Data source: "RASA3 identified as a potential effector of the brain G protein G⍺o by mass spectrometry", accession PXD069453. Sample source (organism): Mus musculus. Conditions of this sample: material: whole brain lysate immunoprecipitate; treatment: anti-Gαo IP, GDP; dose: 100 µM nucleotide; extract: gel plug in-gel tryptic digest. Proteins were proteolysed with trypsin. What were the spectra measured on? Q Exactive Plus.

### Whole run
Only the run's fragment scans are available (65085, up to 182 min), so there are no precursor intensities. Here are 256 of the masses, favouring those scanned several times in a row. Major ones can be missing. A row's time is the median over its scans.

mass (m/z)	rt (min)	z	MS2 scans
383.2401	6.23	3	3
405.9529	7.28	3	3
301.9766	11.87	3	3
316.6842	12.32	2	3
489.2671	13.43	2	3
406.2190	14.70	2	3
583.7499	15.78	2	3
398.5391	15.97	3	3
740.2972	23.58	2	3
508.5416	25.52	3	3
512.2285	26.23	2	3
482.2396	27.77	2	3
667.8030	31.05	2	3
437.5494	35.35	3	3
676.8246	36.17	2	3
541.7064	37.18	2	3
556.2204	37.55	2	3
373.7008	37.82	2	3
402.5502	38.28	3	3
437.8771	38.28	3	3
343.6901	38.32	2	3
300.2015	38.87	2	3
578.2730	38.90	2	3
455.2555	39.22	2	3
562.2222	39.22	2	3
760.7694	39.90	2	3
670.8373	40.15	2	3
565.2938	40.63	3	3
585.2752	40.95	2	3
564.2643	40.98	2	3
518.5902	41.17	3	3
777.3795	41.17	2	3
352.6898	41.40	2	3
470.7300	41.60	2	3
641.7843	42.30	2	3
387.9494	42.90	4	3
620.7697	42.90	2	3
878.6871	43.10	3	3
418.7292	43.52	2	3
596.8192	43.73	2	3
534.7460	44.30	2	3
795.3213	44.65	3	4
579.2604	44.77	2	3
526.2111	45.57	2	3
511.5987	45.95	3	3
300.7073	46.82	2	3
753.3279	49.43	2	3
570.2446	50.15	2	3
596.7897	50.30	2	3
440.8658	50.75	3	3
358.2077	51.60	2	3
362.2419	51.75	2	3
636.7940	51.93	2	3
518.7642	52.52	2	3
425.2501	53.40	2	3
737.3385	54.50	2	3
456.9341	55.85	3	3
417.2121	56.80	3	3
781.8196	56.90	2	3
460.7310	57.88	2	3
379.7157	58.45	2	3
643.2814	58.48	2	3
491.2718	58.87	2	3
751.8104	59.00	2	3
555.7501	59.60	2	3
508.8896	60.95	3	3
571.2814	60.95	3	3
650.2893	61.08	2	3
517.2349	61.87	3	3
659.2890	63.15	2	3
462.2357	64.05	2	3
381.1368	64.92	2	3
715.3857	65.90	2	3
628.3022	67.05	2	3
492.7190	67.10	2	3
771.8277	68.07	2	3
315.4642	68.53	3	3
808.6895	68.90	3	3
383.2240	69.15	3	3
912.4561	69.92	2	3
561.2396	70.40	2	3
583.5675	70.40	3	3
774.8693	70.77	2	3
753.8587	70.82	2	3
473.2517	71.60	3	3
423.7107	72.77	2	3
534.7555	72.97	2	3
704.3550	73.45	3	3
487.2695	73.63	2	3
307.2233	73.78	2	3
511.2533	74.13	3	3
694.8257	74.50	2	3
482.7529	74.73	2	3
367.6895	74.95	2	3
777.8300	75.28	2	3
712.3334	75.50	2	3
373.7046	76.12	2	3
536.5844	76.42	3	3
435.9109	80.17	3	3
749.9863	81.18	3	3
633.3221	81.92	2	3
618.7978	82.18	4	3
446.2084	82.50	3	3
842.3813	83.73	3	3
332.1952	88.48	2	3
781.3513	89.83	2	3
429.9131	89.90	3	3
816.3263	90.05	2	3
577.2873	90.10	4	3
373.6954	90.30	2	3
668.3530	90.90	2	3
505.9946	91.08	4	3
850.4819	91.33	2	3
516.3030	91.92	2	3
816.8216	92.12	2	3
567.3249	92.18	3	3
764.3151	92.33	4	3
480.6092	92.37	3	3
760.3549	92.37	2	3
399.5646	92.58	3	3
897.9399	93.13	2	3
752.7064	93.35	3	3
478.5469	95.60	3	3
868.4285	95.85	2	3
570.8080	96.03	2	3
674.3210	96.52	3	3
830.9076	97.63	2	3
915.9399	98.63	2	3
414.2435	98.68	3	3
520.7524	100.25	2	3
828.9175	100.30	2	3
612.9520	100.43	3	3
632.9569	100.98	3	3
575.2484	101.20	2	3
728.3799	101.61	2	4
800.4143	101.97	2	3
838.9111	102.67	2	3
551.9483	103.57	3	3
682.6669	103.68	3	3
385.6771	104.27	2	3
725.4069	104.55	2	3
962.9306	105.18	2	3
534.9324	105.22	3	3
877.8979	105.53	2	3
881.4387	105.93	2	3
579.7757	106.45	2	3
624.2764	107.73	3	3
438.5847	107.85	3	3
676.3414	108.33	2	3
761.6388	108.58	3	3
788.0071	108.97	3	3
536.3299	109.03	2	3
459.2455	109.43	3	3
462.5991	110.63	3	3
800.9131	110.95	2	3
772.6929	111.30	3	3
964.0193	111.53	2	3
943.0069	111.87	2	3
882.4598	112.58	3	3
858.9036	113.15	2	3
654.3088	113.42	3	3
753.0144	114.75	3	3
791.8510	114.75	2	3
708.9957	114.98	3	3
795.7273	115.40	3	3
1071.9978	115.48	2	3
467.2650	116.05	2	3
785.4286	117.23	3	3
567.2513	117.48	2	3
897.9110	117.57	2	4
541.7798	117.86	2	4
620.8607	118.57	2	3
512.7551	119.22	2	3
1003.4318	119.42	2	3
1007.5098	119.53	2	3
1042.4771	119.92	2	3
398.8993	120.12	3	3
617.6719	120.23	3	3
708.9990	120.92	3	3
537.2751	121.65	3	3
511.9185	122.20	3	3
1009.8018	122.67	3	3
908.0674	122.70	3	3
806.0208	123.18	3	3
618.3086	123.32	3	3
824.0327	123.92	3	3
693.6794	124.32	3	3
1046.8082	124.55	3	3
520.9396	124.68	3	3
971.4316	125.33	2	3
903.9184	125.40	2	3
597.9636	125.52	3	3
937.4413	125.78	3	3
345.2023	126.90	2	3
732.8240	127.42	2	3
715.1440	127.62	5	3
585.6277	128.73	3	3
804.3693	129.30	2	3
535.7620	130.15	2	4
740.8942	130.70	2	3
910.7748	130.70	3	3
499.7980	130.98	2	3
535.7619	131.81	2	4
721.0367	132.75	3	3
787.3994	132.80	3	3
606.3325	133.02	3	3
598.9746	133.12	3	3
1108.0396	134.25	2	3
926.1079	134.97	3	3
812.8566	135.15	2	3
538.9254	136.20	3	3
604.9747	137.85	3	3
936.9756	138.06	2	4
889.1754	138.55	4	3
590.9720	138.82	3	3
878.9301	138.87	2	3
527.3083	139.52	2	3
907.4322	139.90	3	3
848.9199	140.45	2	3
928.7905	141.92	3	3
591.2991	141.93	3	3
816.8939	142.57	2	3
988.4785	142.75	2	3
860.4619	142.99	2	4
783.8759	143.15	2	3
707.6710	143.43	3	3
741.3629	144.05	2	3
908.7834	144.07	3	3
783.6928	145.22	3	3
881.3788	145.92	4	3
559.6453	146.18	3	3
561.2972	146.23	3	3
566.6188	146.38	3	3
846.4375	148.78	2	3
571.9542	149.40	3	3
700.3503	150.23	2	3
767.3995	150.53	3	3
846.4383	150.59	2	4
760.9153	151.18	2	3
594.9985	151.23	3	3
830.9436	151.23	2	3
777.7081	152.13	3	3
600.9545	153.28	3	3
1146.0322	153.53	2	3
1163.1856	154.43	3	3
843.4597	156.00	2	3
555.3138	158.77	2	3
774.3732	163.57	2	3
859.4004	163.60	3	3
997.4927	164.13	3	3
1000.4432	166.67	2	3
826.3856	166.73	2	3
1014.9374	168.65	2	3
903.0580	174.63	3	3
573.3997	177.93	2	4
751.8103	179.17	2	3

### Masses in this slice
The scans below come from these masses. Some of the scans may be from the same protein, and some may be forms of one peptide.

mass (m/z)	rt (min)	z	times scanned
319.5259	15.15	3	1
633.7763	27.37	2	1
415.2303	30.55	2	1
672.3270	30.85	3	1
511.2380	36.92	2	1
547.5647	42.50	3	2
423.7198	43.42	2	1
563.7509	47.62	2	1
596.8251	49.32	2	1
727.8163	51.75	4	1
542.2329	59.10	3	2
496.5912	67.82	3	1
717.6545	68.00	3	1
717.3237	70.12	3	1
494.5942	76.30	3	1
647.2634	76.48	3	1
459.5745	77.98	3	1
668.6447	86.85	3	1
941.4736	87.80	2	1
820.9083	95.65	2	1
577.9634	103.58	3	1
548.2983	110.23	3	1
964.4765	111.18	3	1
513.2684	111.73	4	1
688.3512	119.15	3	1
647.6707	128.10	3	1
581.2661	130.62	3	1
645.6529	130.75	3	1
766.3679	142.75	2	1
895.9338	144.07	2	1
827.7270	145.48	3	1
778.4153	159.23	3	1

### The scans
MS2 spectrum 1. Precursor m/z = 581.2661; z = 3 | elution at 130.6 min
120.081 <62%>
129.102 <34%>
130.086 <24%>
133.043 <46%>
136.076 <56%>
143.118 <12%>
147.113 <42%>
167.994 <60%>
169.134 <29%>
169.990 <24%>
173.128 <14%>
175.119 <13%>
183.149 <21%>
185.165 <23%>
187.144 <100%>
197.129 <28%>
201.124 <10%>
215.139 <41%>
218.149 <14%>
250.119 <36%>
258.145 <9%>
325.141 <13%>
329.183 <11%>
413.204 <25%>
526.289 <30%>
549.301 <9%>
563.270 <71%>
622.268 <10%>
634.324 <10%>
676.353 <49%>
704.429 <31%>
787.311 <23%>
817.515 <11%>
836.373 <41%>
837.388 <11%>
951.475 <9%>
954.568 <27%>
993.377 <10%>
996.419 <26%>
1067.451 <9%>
Ranking:
* TLESIMAC[Carbamidomethyl]C[Carbamidomethyl]LSEEAK	99%
Source protein: Guanine nucleotide-binding protein G(q) subunit alpha (Gnaq, P21279)
Matched peaks:
187.144 a2
563.270 y5
676.353 y6
133.043 imm(C(cam))
147.113 y1
215.139 b2
836.373 y7
129.102 y1-H2O
526.289 b5-H2O
197.129 b2-H2O
996.419 y8
413.204 b4-H2O
130.086 y1-NH3
218.149 y2
329.183 y3-H2O
201.124 y2-NH3
1067.451 y9

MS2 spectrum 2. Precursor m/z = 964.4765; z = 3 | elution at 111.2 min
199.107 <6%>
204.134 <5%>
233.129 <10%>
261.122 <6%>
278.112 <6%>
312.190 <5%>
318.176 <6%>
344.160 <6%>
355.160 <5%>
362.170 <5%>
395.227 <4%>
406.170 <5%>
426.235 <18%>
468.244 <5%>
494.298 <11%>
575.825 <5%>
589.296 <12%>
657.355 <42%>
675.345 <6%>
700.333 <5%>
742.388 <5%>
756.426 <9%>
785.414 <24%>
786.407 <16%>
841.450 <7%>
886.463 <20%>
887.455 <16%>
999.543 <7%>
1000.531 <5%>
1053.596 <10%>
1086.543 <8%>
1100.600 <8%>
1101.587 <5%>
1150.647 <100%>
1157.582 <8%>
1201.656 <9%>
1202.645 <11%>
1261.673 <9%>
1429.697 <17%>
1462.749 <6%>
Ranking:
* IVQTYHVNMAGTNPYTTITPQ[Deamidated]EINGK	40%
* IVQTYHVNMAGTNPYTTITPQEIN[Deamidated]GK	40%
* something unlisted	20%
These differ only in where the modification sits.
Source protein: Alpha-actinin-1 (Actn1, Q7TPR4), if the peptide is right
Matched peaks for the leading candidate:
1429.697 b13
887.455 y8
786.407 y7
1202.645 y11
1157.582 b10
1086.543 b9
841.450 b7
318.176 y3
344.160 int(AGTN)
1462.749 y13
1101.587 y10
742.388 b6
362.170 int(PYT)
1000.531 y9
204.134 y2

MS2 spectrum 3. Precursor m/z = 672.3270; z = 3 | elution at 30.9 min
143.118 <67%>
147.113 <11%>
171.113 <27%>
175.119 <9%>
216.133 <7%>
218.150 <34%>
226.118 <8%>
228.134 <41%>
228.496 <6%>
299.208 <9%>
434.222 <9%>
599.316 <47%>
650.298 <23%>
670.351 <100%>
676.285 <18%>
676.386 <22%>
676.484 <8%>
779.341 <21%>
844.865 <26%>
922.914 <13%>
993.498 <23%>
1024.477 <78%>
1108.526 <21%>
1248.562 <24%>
Ranking:
* VVREDAPPEDKESESEAK	90%
Source protein: Phosphatidate cytidylyltransferase 2 (Cds2, Q99L43)
Matched peaks:
670.351 b6
599.316 b5
218.150 y2
1248.562 y11
993.498 b9
650.298 y6
779.341 y7
1108.526 b10
147.113 y1
434.222 y4

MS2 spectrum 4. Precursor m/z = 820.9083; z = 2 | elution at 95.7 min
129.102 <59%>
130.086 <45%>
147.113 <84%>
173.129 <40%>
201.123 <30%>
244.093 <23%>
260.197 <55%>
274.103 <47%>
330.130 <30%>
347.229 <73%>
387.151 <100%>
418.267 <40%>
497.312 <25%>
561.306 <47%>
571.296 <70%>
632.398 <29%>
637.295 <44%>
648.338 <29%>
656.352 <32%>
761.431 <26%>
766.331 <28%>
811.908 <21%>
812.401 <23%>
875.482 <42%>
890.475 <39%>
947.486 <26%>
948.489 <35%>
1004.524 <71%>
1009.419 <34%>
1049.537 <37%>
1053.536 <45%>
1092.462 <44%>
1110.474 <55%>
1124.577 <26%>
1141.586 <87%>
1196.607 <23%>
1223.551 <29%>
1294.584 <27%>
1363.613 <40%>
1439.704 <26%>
Ranking:
* [Acetyl]-ATDGLHENETLASLK	99%
Source protein: Guanine nucleotide-binding protein subunit beta-5 (Gnb5, P62881)
Matched peaks:
387.151 b4
1141.586 y10
147.113 y1
347.229 y3
1004.524 y9
571.296 y10++
129.102 y1-H2O
260.197 y2
1110.474 b10
274.103 int(TDG)
130.086 y1-NH3
637.295 b6
1092.462 b10-H2O
875.482 y8
173.129 int(SL-CO)
418.267 y4
1363.613 b13-H2O
1009.419 b9
656.352 y12++
330.130 b3
201.123 int(SL)
632.398 y6
1223.551 b11
766.331 b7
1294.584 b12
812.401 parent-NH3++
244.093 int(EN)
811.908 parent-H2O++

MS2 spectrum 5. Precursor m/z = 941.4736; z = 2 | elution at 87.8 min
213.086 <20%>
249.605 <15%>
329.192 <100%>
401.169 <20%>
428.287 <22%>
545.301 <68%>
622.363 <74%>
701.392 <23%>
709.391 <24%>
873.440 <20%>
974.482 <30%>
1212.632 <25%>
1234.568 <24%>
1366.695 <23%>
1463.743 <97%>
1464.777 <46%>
Ranking:
* STTEPGPPGYSVSPPVPGR	90%
Source protein: Hepatic and glial cell adhesion molecule (Hepacam, Q640R3)
Matched peaks:
329.192 y3
1463.743 y15
622.363 y6
1212.632 y12
709.391 y7
1366.695 y14
401.169 b4-H2O

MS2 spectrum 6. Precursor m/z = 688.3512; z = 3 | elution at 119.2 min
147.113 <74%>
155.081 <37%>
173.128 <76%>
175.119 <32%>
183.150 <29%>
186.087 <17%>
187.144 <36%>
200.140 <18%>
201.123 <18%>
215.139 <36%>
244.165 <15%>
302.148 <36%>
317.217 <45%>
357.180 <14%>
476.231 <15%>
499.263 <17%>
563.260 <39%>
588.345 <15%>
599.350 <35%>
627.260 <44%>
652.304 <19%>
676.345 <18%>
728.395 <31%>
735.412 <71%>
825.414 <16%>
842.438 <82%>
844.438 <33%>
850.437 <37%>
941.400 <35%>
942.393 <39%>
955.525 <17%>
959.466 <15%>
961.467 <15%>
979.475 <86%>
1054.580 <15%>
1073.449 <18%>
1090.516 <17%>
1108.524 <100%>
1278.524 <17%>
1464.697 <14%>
Ranking:
* KAGTQIENIEEDFRDGLK	99%
Source protein: Alpha-actinin-1 (Actn1, Q7TPR4)
Matched peaks:
1108.524 y9
979.475 y8
842.438 b8
147.113 y1
735.412 y6
317.217 y3
850.437 y7
599.350 b6
728.395 b7
200.140 b2
955.525 b9
1090.516 y9-H2O
825.414 b8-NH3
588.345 y5
961.467 y8-H2O
959.466 y17-NH3++
1464.697 y12

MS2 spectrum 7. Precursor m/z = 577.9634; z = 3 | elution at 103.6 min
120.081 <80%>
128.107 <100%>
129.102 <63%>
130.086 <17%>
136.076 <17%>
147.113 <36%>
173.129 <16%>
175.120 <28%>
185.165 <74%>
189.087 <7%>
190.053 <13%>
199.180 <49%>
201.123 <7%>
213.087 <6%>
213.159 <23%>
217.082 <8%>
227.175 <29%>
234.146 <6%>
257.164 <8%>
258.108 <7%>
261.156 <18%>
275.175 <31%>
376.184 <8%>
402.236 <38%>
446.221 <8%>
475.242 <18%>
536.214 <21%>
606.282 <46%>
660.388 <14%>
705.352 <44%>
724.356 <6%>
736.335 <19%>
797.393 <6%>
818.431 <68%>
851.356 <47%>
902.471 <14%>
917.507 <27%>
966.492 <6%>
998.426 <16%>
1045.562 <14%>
Ranking:
* VLESEEQVLVMYHR	99%
Source protein: Cullin-2 (Cul2, Q9D4H8)
Matched peaks:
185.165 a2
818.431 y6
606.282 y4
705.352 y5
175.120 y1
917.507 y7
213.159 b2
475.242 y3
136.076 imm(Y)
1045.562 y8

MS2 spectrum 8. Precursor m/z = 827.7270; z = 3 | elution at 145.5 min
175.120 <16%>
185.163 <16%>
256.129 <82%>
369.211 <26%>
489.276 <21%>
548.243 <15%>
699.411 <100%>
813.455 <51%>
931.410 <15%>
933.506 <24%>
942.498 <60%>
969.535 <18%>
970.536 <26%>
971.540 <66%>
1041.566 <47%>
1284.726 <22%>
Ranking:
* VLMEDDDLYSC[Carbamidomethyl]VVENPISQVR	90%
Source protein: Hepatic and glial cell adhesion molecule (Hepacam, Q640R3)
Matched peaks:
699.411 y6
942.498 y8
813.455 y7
1041.566 y9
489.276 y4
185.163 a2
175.120 y1
931.410 b8

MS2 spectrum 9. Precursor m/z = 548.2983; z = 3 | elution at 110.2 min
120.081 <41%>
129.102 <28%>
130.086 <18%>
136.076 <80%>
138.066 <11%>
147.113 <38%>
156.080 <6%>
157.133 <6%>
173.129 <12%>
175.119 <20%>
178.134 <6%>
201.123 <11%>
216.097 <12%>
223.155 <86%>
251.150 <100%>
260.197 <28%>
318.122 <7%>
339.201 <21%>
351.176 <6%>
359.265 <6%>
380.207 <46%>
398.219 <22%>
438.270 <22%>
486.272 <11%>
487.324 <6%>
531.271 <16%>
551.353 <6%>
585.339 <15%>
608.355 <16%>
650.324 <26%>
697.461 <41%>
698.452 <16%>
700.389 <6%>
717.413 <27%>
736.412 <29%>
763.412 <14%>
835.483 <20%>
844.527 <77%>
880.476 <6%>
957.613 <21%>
Ranking:
* VNHALDLYNTEILK	90%
Source protein: BMP/retinoic acid-inducible neural-specific protein 1 (Brinp1, Q920P3)
Matched peaks:
136.076 imm(Y)
147.113 y1
260.197 y2
129.102 y1-H2O
717.413 y6
650.324 b6
130.086 y1-NH3
763.412 b7
700.389 y6-NH3
351.176 b3
880.476 y7

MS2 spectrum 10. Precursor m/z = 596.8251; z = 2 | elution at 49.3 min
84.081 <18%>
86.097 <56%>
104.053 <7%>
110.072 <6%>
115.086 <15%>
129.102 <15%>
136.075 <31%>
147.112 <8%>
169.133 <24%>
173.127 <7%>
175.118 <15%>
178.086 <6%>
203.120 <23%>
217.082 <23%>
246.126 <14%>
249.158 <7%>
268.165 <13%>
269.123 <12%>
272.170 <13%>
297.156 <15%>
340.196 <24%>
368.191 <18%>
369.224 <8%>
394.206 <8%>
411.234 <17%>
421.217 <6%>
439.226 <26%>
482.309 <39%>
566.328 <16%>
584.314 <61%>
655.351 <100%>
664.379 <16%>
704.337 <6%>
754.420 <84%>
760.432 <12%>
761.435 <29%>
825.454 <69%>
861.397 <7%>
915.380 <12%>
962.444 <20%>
Ranking:
* GGGPVAVAPSQPR	99%
Source protein: Phospholipid phosphatase-related protein type 3 (Plppr3, Q7TPB0)
Matched peaks:
655.351 y6
754.420 y7
825.454 y8
584.314 y5
439.226 b6
340.196 a5
368.191 b5
411.234 a6
175.118 y1
272.170 y2
268.165 int(PVA)
269.123 b4
421.217 b6-H2O

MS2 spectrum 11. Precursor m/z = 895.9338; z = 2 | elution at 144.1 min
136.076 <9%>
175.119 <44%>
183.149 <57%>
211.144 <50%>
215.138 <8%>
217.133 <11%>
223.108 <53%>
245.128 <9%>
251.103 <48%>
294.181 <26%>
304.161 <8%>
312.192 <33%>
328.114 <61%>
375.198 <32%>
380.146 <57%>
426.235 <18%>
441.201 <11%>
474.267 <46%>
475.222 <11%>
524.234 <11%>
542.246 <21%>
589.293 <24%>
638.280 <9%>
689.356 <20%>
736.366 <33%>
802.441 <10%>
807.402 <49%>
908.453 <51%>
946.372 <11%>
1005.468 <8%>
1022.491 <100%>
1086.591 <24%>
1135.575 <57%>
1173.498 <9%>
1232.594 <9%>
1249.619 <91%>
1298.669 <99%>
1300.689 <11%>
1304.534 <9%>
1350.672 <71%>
Ranking:
* DDPLTNLNTAFDVAER	99%
Source protein: Alpha-actinin-1 (Actn1, Q7TPR4)
Matched peaks:
1022.491 y9
1249.619 y11
1350.672 y12
328.114 b3
183.149 int(PL-CO)
1135.575 y10
908.453 y8
211.144 int(PL)
807.402 y7
474.267 y4
175.119 y1
736.366 y6
312.192 int(PLT)
375.198 y3
294.181 int(PLT-H2O)
589.293 y5
542.246 b5
426.235 int(PLTN)
441.201 b4
524.234 b5-H2O
1232.594 y11-NH3
638.280 b6-H2O
1005.468 y9-NH3
215.138 int(LT)
304.161 y2

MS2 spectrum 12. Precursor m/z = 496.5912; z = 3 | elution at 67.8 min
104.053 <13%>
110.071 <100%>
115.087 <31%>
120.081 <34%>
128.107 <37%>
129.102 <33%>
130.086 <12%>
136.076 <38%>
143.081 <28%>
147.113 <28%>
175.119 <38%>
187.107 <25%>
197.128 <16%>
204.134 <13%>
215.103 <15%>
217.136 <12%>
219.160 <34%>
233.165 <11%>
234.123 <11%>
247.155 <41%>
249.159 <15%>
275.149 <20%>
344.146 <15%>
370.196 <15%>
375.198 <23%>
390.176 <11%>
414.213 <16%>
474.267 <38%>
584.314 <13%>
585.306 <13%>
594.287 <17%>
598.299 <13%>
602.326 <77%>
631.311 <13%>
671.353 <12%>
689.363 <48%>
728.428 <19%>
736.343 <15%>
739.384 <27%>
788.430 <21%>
Ranking:
* [Acetyl]-LHDVELHQVAER	60%
* something unlisted	40%
Source protein: Guanine nucleotide-binding protein subunit beta-5 (Gnb5, P62881), if the peptide is right
Matched peaks:
110.071 imm(H)
602.326 y5
175.119 y1
474.267 y4
128.107 a1
739.384 y6
187.107 int(DV-CO)
375.198 y3
275.149 b2-H2O
370.196 y6++
215.103 int(DV)
344.146 int(DVE)
584.314 y5-H2O
390.176 b3-H2O

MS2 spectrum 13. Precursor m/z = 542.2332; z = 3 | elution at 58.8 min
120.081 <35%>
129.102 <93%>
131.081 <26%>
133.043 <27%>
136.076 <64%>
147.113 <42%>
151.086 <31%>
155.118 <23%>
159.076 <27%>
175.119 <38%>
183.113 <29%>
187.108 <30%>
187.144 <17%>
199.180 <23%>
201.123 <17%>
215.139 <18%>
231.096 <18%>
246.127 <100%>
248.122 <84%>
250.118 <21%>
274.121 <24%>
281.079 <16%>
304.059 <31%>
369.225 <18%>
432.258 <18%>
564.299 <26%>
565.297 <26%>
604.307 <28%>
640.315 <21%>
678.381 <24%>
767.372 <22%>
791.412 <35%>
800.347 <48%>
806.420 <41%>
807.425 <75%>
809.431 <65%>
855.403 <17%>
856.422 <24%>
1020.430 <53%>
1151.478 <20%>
Ranking:
* ASSDLMGYC[Carbamidomethyl]EQHAR	90%
Source protein: Guanine nucleotide-binding protein G(I)/G(S)/G(O) subunit gamma-7 (Gng7, Q61016)
Matched peaks:
136.076 imm(Y)
1020.430 y8
800.347 y6
175.119 y1
159.076 b2
133.043 imm(C(cam))
131.081 a2
640.315 y5
1151.478 y9

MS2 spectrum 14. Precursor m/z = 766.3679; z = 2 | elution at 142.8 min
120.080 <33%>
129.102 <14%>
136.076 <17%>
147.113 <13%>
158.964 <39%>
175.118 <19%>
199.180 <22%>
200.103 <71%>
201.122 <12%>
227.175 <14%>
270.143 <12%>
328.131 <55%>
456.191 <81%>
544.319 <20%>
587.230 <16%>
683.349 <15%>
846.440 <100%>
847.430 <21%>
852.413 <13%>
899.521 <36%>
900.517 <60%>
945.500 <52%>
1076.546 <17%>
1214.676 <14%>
Ranking:
* C[Pyro-carbamidomethyl]IAQMVSSQAANIR	40%
* something unlisted	60%
Source protein: Brefeldin A-inhibited guanine nucleotide-exchange protein 2 (Arfgef2, A2A5R2), if the peptide is right
Matched peaks:
846.440 y8
456.191 b4
200.103 int(AQ)
328.131 b3
945.500 y9
544.319 y5
175.118 y1
1076.546 y10
587.230 b5

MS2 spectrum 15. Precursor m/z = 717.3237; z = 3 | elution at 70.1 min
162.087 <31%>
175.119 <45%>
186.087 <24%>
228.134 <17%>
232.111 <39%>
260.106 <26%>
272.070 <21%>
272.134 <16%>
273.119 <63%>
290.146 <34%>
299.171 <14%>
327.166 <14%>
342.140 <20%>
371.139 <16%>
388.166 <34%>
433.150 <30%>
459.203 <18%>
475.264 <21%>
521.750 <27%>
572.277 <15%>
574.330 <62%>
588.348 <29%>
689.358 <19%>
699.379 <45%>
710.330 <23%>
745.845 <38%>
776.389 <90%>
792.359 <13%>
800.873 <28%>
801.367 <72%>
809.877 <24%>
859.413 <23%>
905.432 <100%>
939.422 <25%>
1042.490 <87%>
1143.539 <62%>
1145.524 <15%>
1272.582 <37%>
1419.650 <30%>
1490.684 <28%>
Ranking:
* SGQC[Carbamidomethyl]VQAFETHESDVNSVR	99%
Source protein: Guanine nucleotide-binding protein subunit beta-5 (Gnb5, P62881)
Matched peaks:
905.432 y8
776.389 y7
1042.490 y9
801.367 y14-NH3++
273.119 b3
574.330 y5
1143.539 y10
175.119 y1
232.111 int(C[Carbamidomethyl]V-CO)
745.845 y13++
1272.582 y11
388.166 int(QC[Carbamidomethyl]V)
433.150 b4
1419.650 y12
1490.684 y13
800.873 y14-H2O++
521.750 y9++
260.106 int(C[Carbamidomethyl]V)
939.422 y16++
186.087 int(GQ)
809.877 y14++
710.330 y12++
859.413 y15++
475.264 y4
689.358 y6
459.203 int(C[Carbamidomethyl]VQA)
228.134 int(VQ)
572.277 y10++
299.171 int(VQA)

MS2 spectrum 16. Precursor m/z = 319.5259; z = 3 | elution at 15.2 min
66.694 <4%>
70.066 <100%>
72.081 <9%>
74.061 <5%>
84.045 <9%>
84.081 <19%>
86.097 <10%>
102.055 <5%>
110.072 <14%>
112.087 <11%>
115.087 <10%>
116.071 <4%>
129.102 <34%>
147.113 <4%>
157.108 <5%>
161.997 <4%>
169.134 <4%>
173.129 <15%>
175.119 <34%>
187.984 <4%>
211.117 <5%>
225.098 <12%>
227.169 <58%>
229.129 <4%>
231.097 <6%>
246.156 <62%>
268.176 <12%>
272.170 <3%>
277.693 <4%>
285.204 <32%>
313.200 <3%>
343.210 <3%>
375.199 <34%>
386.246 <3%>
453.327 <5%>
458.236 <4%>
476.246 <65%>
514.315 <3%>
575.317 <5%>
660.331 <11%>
Ranking:
* KTRLDAPR	80%
* something unlisted	20%
Source protein: RNA demethylase ALKBH5 (Alkbh5, Q3TSG4), if the peptide is right
Matched peaks:
70.066 imm(P)
175.119 y1
84.081 imm(K-NH3)
112.087 imm(R-NH3)
86.097 imm(L/I)
157.108 y1-H2O
74.061 imm(T)
458.236 y4
386.246 b3
272.170 y2
343.210 y3

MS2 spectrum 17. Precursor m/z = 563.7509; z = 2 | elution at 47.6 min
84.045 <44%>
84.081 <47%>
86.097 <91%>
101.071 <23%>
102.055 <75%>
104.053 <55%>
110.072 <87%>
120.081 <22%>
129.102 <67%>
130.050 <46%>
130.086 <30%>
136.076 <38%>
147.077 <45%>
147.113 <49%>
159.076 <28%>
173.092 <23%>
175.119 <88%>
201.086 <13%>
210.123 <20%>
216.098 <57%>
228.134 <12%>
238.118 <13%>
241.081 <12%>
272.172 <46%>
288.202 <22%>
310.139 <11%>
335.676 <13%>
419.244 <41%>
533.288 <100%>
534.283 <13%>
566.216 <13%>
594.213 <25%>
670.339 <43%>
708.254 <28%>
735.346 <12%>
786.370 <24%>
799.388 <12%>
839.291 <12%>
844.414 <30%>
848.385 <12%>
Ranking:
* [Gln->pyro-Glu]-QSEEHNMLR	99%
Source protein: Importin-11 (Ipo11, Q8K2V6)
Matched peaks:
533.288 y4
86.097 imm(L/I)
175.119 y1
110.072 imm(H)
102.055 imm(E)
104.053 imm(M)
84.045 a1
670.339 y5
419.244 y3
708.254 b6
594.213 b5
101.071 imm(Q)
288.202 y2
566.216 a5
335.676 y5++
799.388 y6
839.291 b7

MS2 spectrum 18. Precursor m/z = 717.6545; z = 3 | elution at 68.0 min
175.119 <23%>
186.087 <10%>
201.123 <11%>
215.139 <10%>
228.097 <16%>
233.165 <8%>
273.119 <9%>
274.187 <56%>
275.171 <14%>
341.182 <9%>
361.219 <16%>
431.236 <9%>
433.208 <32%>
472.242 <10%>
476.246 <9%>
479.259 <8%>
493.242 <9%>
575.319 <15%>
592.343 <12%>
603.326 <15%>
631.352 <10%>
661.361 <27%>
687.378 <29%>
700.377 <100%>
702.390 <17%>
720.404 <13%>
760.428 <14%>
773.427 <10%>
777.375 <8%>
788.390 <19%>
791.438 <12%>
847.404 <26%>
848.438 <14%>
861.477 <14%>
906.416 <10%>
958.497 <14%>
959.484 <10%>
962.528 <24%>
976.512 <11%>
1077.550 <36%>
Relative to scan 15, this peptide measures about 0.99 Da heavier. The peaks in common include that scan's b3 and y1. Moved by the same mass: that scan's y4 to 476.246, y5 to 575.319, y7 to 777.375, y8 to 906.416.
Ranking:
* SGQC[Carbamidomethyl]VQAFETHESDVN[Deamidated]SVR	90%
Source protein: Guanine nucleotide-binding protein subunit beta-5 (Gnb5, P62881)
Matched peaks:
274.187 y2
175.119 y1
361.219 y3
575.319 y5
906.416 y8
273.119 b3
476.246 y4
777.375 y7

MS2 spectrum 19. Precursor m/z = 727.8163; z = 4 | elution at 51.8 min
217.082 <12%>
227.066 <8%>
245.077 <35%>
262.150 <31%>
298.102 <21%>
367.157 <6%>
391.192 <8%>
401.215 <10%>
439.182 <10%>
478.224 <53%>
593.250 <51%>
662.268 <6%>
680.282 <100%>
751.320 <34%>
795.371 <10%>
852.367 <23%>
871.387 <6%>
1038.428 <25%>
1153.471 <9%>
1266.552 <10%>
Ranking:
* EDAPPEDKESESEAKLDGETASDSESR	90%
Source protein: Phosphatidate cytidylyltransferase 2 (Cds2, Q99L43)
Matched peaks:
680.282 y6
478.224 y4
593.250 y5
245.077 b2
751.320 y7
262.150 y2
1038.428 y10
852.367 y8
298.102 b3-H2O
217.082 a2
1266.552 y12
439.182 int(PPED)
391.192 y3
227.066 b2-H2O
662.268 y6-H2O
367.157 y7-H2O++

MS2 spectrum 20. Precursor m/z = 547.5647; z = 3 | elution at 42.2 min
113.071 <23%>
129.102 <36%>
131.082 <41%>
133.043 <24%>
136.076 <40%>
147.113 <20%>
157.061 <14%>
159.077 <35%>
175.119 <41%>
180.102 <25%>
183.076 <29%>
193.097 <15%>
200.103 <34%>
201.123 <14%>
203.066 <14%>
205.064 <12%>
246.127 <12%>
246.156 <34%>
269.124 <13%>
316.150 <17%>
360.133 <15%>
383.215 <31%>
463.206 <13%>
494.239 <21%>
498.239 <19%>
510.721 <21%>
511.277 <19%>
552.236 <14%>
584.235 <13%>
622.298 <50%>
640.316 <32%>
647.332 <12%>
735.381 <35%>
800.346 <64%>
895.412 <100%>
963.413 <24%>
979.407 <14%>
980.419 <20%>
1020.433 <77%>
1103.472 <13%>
Against scan 13, this peptide measures about 15.99 Da heavier. Shared peaks include scan 13's b2, y1, y5, y6 and y8.
Ranking:
* ASSDLM[Oxidation]GYC[Carbamidomethyl]EQHAR	99%
Source protein: Guanine nucleotide-binding protein G(I)/G(S)/G(O) subunit gamma-7 (Gng7, Q61016)
Matched peaks:
1020.433 y8
800.346 y6
131.082 a2
175.119 y1
136.076 imm(Y)
159.077 b2
246.156 y2
640.316 y5
383.215 y3
133.043 imm(C(cam))
963.413 y7
510.721 y8++
511.277 y4
316.150 int(SDL)
203.066 int(SD)
552.236 y9-CH4SO++
584.235 y9++
1103.472 y9-CH4SO
205.064 int(M[Oxidation]G)

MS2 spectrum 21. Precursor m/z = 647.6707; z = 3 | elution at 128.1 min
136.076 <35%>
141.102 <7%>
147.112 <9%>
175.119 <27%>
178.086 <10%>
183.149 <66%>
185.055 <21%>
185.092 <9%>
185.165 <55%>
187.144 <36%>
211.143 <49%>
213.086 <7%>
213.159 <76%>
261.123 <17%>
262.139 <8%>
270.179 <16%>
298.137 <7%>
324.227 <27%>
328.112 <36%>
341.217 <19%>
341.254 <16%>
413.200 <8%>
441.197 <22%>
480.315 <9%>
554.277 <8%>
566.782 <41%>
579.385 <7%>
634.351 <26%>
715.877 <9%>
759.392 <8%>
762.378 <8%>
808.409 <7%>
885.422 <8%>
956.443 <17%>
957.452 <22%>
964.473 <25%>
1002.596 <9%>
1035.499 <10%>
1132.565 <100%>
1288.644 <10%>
Ranking:
* N[Deamidated]DPLLVGVPASENPFKDK	95%
Source protein: Guanine nucleotide-binding protein G(I)/G(S)/G(O) subunit gamma-7 (Gng7, Q61016)
Matched peaks:
1132.565 y10
566.782 y10++
328.112 b3
324.227 int(PLL)
634.351 y5
964.473 y8
441.197 b4
270.179 int(LVG)
1288.644 y12
1035.499 y9
480.315 int(PLLVG)
147.112 y1
262.139 y2
413.200 a4
554.277 b5
579.385 int(PLLVGV)

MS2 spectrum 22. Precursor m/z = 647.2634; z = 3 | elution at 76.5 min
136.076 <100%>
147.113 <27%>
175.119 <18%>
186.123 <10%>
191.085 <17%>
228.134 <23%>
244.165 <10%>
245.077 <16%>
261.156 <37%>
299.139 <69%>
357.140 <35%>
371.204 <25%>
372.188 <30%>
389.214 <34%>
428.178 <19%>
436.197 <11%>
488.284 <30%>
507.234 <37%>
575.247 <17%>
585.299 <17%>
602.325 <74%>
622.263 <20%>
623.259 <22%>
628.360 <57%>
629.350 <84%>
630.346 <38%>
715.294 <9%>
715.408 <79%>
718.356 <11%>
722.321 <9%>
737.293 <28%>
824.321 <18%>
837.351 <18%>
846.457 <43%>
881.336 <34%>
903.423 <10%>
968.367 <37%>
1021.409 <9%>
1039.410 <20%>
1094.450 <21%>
Ranking:
* YYPSGDAFASGSDDATC[Carbamidomethyl]R	99%
Source protein: Guanine nucleotide-binding protein subunit beta-5 (Gnb5, P62881)
Matched peaks:
136.076 imm(Y)
299.139 a2
507.234 y4
968.367 y9
357.140 int(PSGD)
881.336 y8
737.293 y6
622.263 y5
1039.410 y10
428.178 int(PSGDA)
824.321 y7
175.119 y1
575.247 int(PSGDAF)
436.197 y3
1021.409 y10-H2O
715.294 y14++

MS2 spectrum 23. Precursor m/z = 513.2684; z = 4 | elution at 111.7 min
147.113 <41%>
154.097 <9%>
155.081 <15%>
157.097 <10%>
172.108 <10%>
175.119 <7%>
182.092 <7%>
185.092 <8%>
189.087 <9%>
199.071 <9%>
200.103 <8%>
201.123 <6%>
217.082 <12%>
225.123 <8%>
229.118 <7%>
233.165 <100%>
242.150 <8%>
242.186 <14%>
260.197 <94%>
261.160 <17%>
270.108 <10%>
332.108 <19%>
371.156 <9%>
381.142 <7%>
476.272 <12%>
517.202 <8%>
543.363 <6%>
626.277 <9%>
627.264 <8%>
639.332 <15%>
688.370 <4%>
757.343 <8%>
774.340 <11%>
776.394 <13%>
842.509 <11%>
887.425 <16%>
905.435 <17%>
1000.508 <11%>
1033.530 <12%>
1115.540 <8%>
Ranking:
* FLQASEDLLKEHYTDLK	99%
Source protein: Nucleoside diphosphate kinase A (Nme1, P15532)
Matched peaks:
233.165 a2
260.197 y2
147.113 y1
332.108 int(SED)
905.435 y7
261.160 b2
639.332 y5
242.186 y2-H2O
776.394 y6
217.082 int(SE)
1033.530 y8
476.272 y4
172.108 int(QA-CO)
189.087 int(SE-CO)
199.071 int(SE-H2O)
242.150 int(LQ)
517.202 int(HYTD)
200.103 int(QA)
229.118 int(DL)
201.123 int(DL-CO)

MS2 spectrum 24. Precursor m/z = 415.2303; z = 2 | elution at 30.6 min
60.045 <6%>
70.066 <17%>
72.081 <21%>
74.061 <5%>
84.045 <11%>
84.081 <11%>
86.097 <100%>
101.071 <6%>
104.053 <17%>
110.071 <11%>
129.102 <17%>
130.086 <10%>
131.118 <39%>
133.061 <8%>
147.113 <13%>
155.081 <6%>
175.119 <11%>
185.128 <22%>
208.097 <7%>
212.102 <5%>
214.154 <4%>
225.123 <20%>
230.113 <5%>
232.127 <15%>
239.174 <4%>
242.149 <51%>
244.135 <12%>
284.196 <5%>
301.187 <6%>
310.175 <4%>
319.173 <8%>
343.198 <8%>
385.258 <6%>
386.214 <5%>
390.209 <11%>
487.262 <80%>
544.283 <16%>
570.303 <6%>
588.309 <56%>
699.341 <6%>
Ranking:
* LQTPASGR	99%
Source protein: Peroxiredoxin-like 2A (Prxl2a, Q9CYH2)
Matched peaks:
86.097 imm(L/I)
487.262 y5
588.309 y6
242.149 b2
225.123 b2-NH3
70.066 imm(P)
244.135 y5++
84.045 imm(Q-NH3)
175.119 y1
390.209 y4
319.173 y3
343.198 b3
101.071 imm(Q)
699.341 y7-NH3
570.303 y6-H2O
60.045 imm(S)
74.061 imm(T)
212.102 int(QT-H2O)
230.113 int(QT)
214.154 a2

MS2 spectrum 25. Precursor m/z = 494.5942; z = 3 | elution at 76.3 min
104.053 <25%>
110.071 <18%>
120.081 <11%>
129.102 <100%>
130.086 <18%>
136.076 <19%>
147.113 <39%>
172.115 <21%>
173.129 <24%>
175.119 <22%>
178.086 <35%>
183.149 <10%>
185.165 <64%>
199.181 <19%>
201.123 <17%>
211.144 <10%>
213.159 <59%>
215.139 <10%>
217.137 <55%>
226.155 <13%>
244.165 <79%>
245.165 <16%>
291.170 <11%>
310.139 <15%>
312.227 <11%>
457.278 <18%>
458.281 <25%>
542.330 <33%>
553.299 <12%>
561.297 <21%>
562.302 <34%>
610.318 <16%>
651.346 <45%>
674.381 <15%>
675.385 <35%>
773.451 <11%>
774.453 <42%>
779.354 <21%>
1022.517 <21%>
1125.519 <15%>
Ranking:
* LSMKPLSDGPPDPK	85%
* something unlisted	15%
Source protein: Brefeldin A-inhibited guanine nucleotide-exchange protein 1 (Arfgef1, G3X9K3)
Matched peaks:
129.102 y1-H2O
244.165 y2
147.113 y1
104.053 imm(M)
173.129 a2
1022.517 y10
130.086 y1-NH3
201.123 b2
610.318 y6
310.139 int(PPD)
226.155 y2-H2O
553.299 y5

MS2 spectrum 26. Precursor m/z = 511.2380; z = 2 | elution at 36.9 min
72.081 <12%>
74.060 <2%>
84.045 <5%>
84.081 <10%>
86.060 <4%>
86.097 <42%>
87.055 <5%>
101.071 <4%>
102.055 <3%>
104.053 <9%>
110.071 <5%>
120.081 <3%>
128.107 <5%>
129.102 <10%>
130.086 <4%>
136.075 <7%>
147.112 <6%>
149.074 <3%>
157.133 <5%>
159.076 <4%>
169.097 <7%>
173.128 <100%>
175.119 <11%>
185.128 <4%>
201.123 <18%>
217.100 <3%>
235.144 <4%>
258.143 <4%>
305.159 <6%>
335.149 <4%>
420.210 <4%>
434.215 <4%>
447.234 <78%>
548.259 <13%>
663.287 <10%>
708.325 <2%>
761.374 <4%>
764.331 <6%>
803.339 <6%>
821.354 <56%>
Ranking:
* SIGTDNVC[Carbamidomethyl]R	99%
Source protein: Importin-11 (Ipo11, Q8K2V6)
Matched peaks:
173.128 a2
821.354 y7
86.097 imm(L/I)
201.123 b2
548.259 y4
72.081 imm(V)
175.119 y1
663.287 y5
803.339 y7-H2O
764.331 y6
87.055 imm(N)
335.149 y2
258.143 b3
159.076 int(GT)
434.215 y3
74.060 imm(T)

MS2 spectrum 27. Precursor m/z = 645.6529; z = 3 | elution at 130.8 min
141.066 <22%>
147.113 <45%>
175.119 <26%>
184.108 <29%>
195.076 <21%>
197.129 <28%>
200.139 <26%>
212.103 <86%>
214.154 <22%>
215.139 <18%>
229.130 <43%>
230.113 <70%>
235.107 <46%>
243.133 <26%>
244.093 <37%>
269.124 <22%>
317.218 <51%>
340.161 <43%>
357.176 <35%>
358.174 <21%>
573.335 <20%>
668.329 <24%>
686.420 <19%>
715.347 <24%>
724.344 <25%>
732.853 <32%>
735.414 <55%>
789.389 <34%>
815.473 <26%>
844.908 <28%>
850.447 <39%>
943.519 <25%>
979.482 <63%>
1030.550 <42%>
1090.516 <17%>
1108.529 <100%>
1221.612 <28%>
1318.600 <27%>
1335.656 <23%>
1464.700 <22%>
Against scan 6, this peptide measures about 128.09 Da lighter. The peaks in common include scan 6's y1, y3, y6, y7, y8, y9 and y12.
Ranking:
* AGTQIENIEEDFRDGLK	99%
Source protein: Alpha-actinin-1 (Actn1, Q7TPR4)
Matched peaks:
1108.529 y9
212.103 b3-H2O
230.113 b3
979.482 y8
735.414 y6
317.218 y3
147.113 y1
340.161 b4-H2O
850.447 y7
244.093 int(EN)
357.176 int(IEN)
789.389 y13++
732.853 y12++
1221.612 y10
844.908 y14-NH3++
243.133 int(IE)
724.344 y12-NH3++
668.329 y11++
1335.656 y11
1464.700 y12
358.174 b4
215.139 int(IE-CO)
1090.516 y9-H2O

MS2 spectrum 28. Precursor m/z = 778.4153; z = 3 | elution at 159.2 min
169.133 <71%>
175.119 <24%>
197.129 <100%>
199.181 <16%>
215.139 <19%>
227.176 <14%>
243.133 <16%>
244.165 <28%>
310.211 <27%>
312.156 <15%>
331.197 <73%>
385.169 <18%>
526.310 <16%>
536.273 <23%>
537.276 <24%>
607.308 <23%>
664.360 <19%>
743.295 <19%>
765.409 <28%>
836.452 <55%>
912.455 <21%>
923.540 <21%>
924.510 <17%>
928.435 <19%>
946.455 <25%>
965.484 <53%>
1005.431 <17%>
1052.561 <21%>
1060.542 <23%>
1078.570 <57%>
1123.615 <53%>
Ranking:
* LIDM[Oxidation]LSEAGLPVIEATSFVSPK	90%
Source protein: Hydroxymethylglutaryl-CoA lyase, mitochondrial (Hmgcl, P38060)
Matched peaks:
197.129 int(PV)
331.197 y3
169.133 int(PV-CO)
1078.570 y10
836.452 y8
965.484 y9
765.409 y7
244.165 y2
310.211 int(LPV)
946.455 b9
928.435 b9-H2O
664.360 y6
215.139 int(IE-CO)
243.133 int(IE)
199.181 a2
227.176 b2

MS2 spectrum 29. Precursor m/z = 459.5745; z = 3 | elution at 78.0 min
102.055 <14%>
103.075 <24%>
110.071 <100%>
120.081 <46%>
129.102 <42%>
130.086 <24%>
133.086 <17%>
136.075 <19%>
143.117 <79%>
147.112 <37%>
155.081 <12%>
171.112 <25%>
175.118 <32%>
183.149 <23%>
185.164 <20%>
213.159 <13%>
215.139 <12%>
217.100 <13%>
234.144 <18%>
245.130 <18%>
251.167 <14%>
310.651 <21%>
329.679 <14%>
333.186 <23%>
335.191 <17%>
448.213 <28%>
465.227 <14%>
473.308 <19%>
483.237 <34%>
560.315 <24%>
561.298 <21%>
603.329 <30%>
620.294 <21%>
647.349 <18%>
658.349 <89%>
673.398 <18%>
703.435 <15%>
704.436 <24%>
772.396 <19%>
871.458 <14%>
Ranking:
* HMTIHVPLDASR	99%
Source protein: Phospholipid phosphatase-related protein type 3 (Plppr3, Q7TPB0)
Matched peaks:
110.071 imm(H)
658.349 y6
483.237 b4
175.118 y1
448.213 y4
333.186 y3
620.294 b5
310.651 b5++
561.298 y5
465.227 b4-H2O
329.679 y6++

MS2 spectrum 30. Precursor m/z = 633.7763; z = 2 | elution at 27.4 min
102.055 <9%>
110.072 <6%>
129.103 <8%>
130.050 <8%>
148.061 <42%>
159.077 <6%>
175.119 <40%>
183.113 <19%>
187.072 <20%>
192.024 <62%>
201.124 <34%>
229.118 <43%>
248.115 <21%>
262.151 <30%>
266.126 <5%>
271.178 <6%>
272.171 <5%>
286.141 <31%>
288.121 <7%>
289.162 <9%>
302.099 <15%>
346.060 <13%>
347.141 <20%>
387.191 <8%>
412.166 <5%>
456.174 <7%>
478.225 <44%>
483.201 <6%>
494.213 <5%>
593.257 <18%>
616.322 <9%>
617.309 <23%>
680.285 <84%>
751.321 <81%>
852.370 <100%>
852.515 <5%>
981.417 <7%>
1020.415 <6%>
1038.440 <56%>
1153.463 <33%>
Compared with scan 19, this peptide measures about 1641.70 Da lighter. Shared peaks include scan 19's y2, y4, y5, y6, y7, y8 and y10.
Ranking:
* LDGETASDSESR	99%
Source protein: Phosphatidate cytidylyltransferase 2 (Cds2, Q99L43)
Matched peaks:
852.370 y8
680.285 y6
751.321 y7
1038.440 y10
478.225 y4
229.118 b2
175.119 y1
201.124 a2
1153.463 y11
286.141 b3
262.151 y2
187.072 int(GE)
593.257 y5
302.099 int(DGE)
102.055 imm(E)
981.417 y9
288.121 int(GET)
159.077 int(AS)
1020.415 y10-H2O

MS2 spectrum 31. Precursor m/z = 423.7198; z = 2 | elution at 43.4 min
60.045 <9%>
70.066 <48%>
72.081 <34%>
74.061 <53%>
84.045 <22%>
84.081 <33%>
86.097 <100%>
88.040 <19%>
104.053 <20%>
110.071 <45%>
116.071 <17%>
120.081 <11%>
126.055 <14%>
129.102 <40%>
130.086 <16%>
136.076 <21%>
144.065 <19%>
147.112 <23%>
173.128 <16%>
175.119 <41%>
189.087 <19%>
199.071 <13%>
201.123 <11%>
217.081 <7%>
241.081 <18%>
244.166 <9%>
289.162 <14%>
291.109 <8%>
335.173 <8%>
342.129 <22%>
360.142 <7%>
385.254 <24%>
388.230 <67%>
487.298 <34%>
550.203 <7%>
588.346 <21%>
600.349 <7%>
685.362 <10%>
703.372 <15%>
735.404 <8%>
Ranking:
* [Acetyl]-TDTVVNR	99%
Source protein: Rabphilin-3A (Rph3a, P47708)
Matched peaks:
388.230 y3
74.061 imm(T)
175.119 y1
487.298 y4
72.081 imm(V)
342.129 b3-H2O
588.346 y5
144.065 b1
88.040 imm(D)
241.081 b2-H2O
116.071 a1
703.372 y6
289.162 y2
685.362 y6-H2O
360.142 b3

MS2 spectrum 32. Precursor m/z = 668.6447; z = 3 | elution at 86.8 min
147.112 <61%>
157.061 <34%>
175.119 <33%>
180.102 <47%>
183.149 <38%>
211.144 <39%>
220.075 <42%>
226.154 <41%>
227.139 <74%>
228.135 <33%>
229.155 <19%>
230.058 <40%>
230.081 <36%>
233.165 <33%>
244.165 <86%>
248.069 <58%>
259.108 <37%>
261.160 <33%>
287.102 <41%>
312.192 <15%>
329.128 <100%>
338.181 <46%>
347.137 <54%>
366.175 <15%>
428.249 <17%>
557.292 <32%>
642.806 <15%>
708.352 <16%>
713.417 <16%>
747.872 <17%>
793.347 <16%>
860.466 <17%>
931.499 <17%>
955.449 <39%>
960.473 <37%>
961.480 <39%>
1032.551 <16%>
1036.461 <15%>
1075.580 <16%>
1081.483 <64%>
Ranking:
* C[Carbamidomethyl]SVYPLTFDKNENM[Oxidation]AAK	90%
Source protein: Guanine nucleotide-binding protein subunit beta-5 (Gnb5, P62881)
Matched peaks:
329.128 b3-H2O
147.112 y1
248.069 b2
347.137 b3
220.075 a2
230.058 b2-H2O
747.872 y13++
793.347 y7
312.192 int(PLT)
642.806 y11++
1036.461 y9

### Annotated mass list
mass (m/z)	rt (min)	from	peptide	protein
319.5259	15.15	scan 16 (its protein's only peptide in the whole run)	KTRLDAPR (uncertain)	Alkbh5, if the peptide is right (rests on one peptide)
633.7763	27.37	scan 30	LDGETASDSESR	Cds2
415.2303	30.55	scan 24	LQTPASGR	Prxl2a
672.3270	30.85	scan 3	VVREDAPPEDKESESEAK	Cds2
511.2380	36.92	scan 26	SIGTDNVC[Carbamidomethyl]R	Ipo11
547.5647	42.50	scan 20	ASSDLM[Oxidation]GYC[Carbamidomethyl]EQHAR	Gng7
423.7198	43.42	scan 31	[Acetyl]-TDTVVNR	Rph3a
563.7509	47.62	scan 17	[Gln->pyro-Glu]-QSEEHNMLR	Ipo11
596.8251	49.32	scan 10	GGGPVAVAPSQPR	Plppr3
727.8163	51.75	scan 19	EDAPPEDKESESEAKLDGETASDSESR	Cds2
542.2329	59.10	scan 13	ASSDLMGYC[Carbamidomethyl]EQHAR	Gng7
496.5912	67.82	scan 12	[Acetyl]-LHDVELHQVAER (uncertain)	Gnb5, if the peptide is right
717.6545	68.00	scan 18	SGQC[Carbamidomethyl]VQAFETHESDVN[Deamidated]SVR	Gnb5
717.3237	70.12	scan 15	SGQC[Carbamidomethyl]VQAFETHESDVNSVR	Gnb5
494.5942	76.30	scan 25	LSMKPLSDGPPDPK	Arfgef1
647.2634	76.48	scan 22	YYPSGDAFASGSDDATC[Carbamidomethyl]R	Gnb5
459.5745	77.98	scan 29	HMTIHVPLDASR	Plppr3
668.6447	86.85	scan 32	C[Carbamidomethyl]SVYPLTFDKNENM[Oxidation]AAK	Gnb5
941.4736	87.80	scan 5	STTEPGPPGYSVSPPVPGR	Hepacam
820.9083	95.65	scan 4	[Acetyl]-ATDGLHENETLASLK	Gnb5
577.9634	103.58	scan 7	VLESEEQVLVMYHR	Cul2
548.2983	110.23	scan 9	VNHALDLYNTEILK	Brinp1
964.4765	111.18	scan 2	IVQTYHVNMAGTNPYTTITPQ[Deamidated]EINGK (only a guess)	Actn1, if the peptide is right
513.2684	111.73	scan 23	FLQASEDLLKEHYTDLK	Nme1
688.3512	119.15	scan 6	KAGTQIENIEEDFRDGLK	Actn1
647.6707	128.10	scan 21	N[Deamidated]DPLLVGVPASENPFKDK	Gng7
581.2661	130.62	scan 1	TLESIMAC[Carbamidomethyl]C[Carbamidomethyl]LSEEAK	Gnaq
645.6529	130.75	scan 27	AGTQIENIEEDFRDGLK	Actn1
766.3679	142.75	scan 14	C[Pyro-carbamidomethyl]IAQMVSSQAANIR (only a guess)	Arfgef2, if the peptide is right
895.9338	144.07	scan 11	DDPLTNLNTAFDVAER	Actn1
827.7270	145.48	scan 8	VLMEDDDLYSC[Carbamidomethyl]VVENPISQVR	Hepacam
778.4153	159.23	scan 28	LIDM[Oxidation]LSEAGLPVIEATSFVSPK	Hmgcl

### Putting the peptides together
- Scans 3, 19 and 30: 3 peptides of Phosphatidate cytidylyltransferase 2 (Cds2, Q99L43). These scans cover residues 8-37 of its 444 residues.
- Scans 4, 15, 18, 22 and 32: 4 peptides of Guanine nucleotide-binding protein subunit beta-5 (Gnb5, P62881). These scans cover residues 44-58, 171-187 and 270-306 of its 395 residues. Scan 12 may belong here too.
- Scans 5 and 8: 2 peptides of Hepatic and glial cell adhesion molecule (Hepacam, Q640R3). These scans cover residues 207-227 and 333-351 of its 418 residues.
- Scans 6, 11 and 27: 3 peptides of Alpha-actinin-1 (Actn1, Q7TPR4). These scans cover residues 47-64 and 199-214 of its 892 residues. Scan 2 may belong here too.
- Scans 10 and 29: 2 peptides of Phospholipid phosphatase-related protein type 3 (Plppr3, Q7TPB0). These scans cover residues 390-401 and 524-536 of its 716 residues.
- Scans 13, 20 and 21: 2 peptides of Guanine nucleotide-binding protein G(I)/G(S)/G(O) subunit gamma-7 (Gng7, Q61016). These scans cover residues 31-62 of its 68 residues.
- Scans 17 and 26: 2 peptides of Importin-11 (Ipo11, Q8K2V6). These scans cover residues 255-263 and 612-620 of its 975 residues.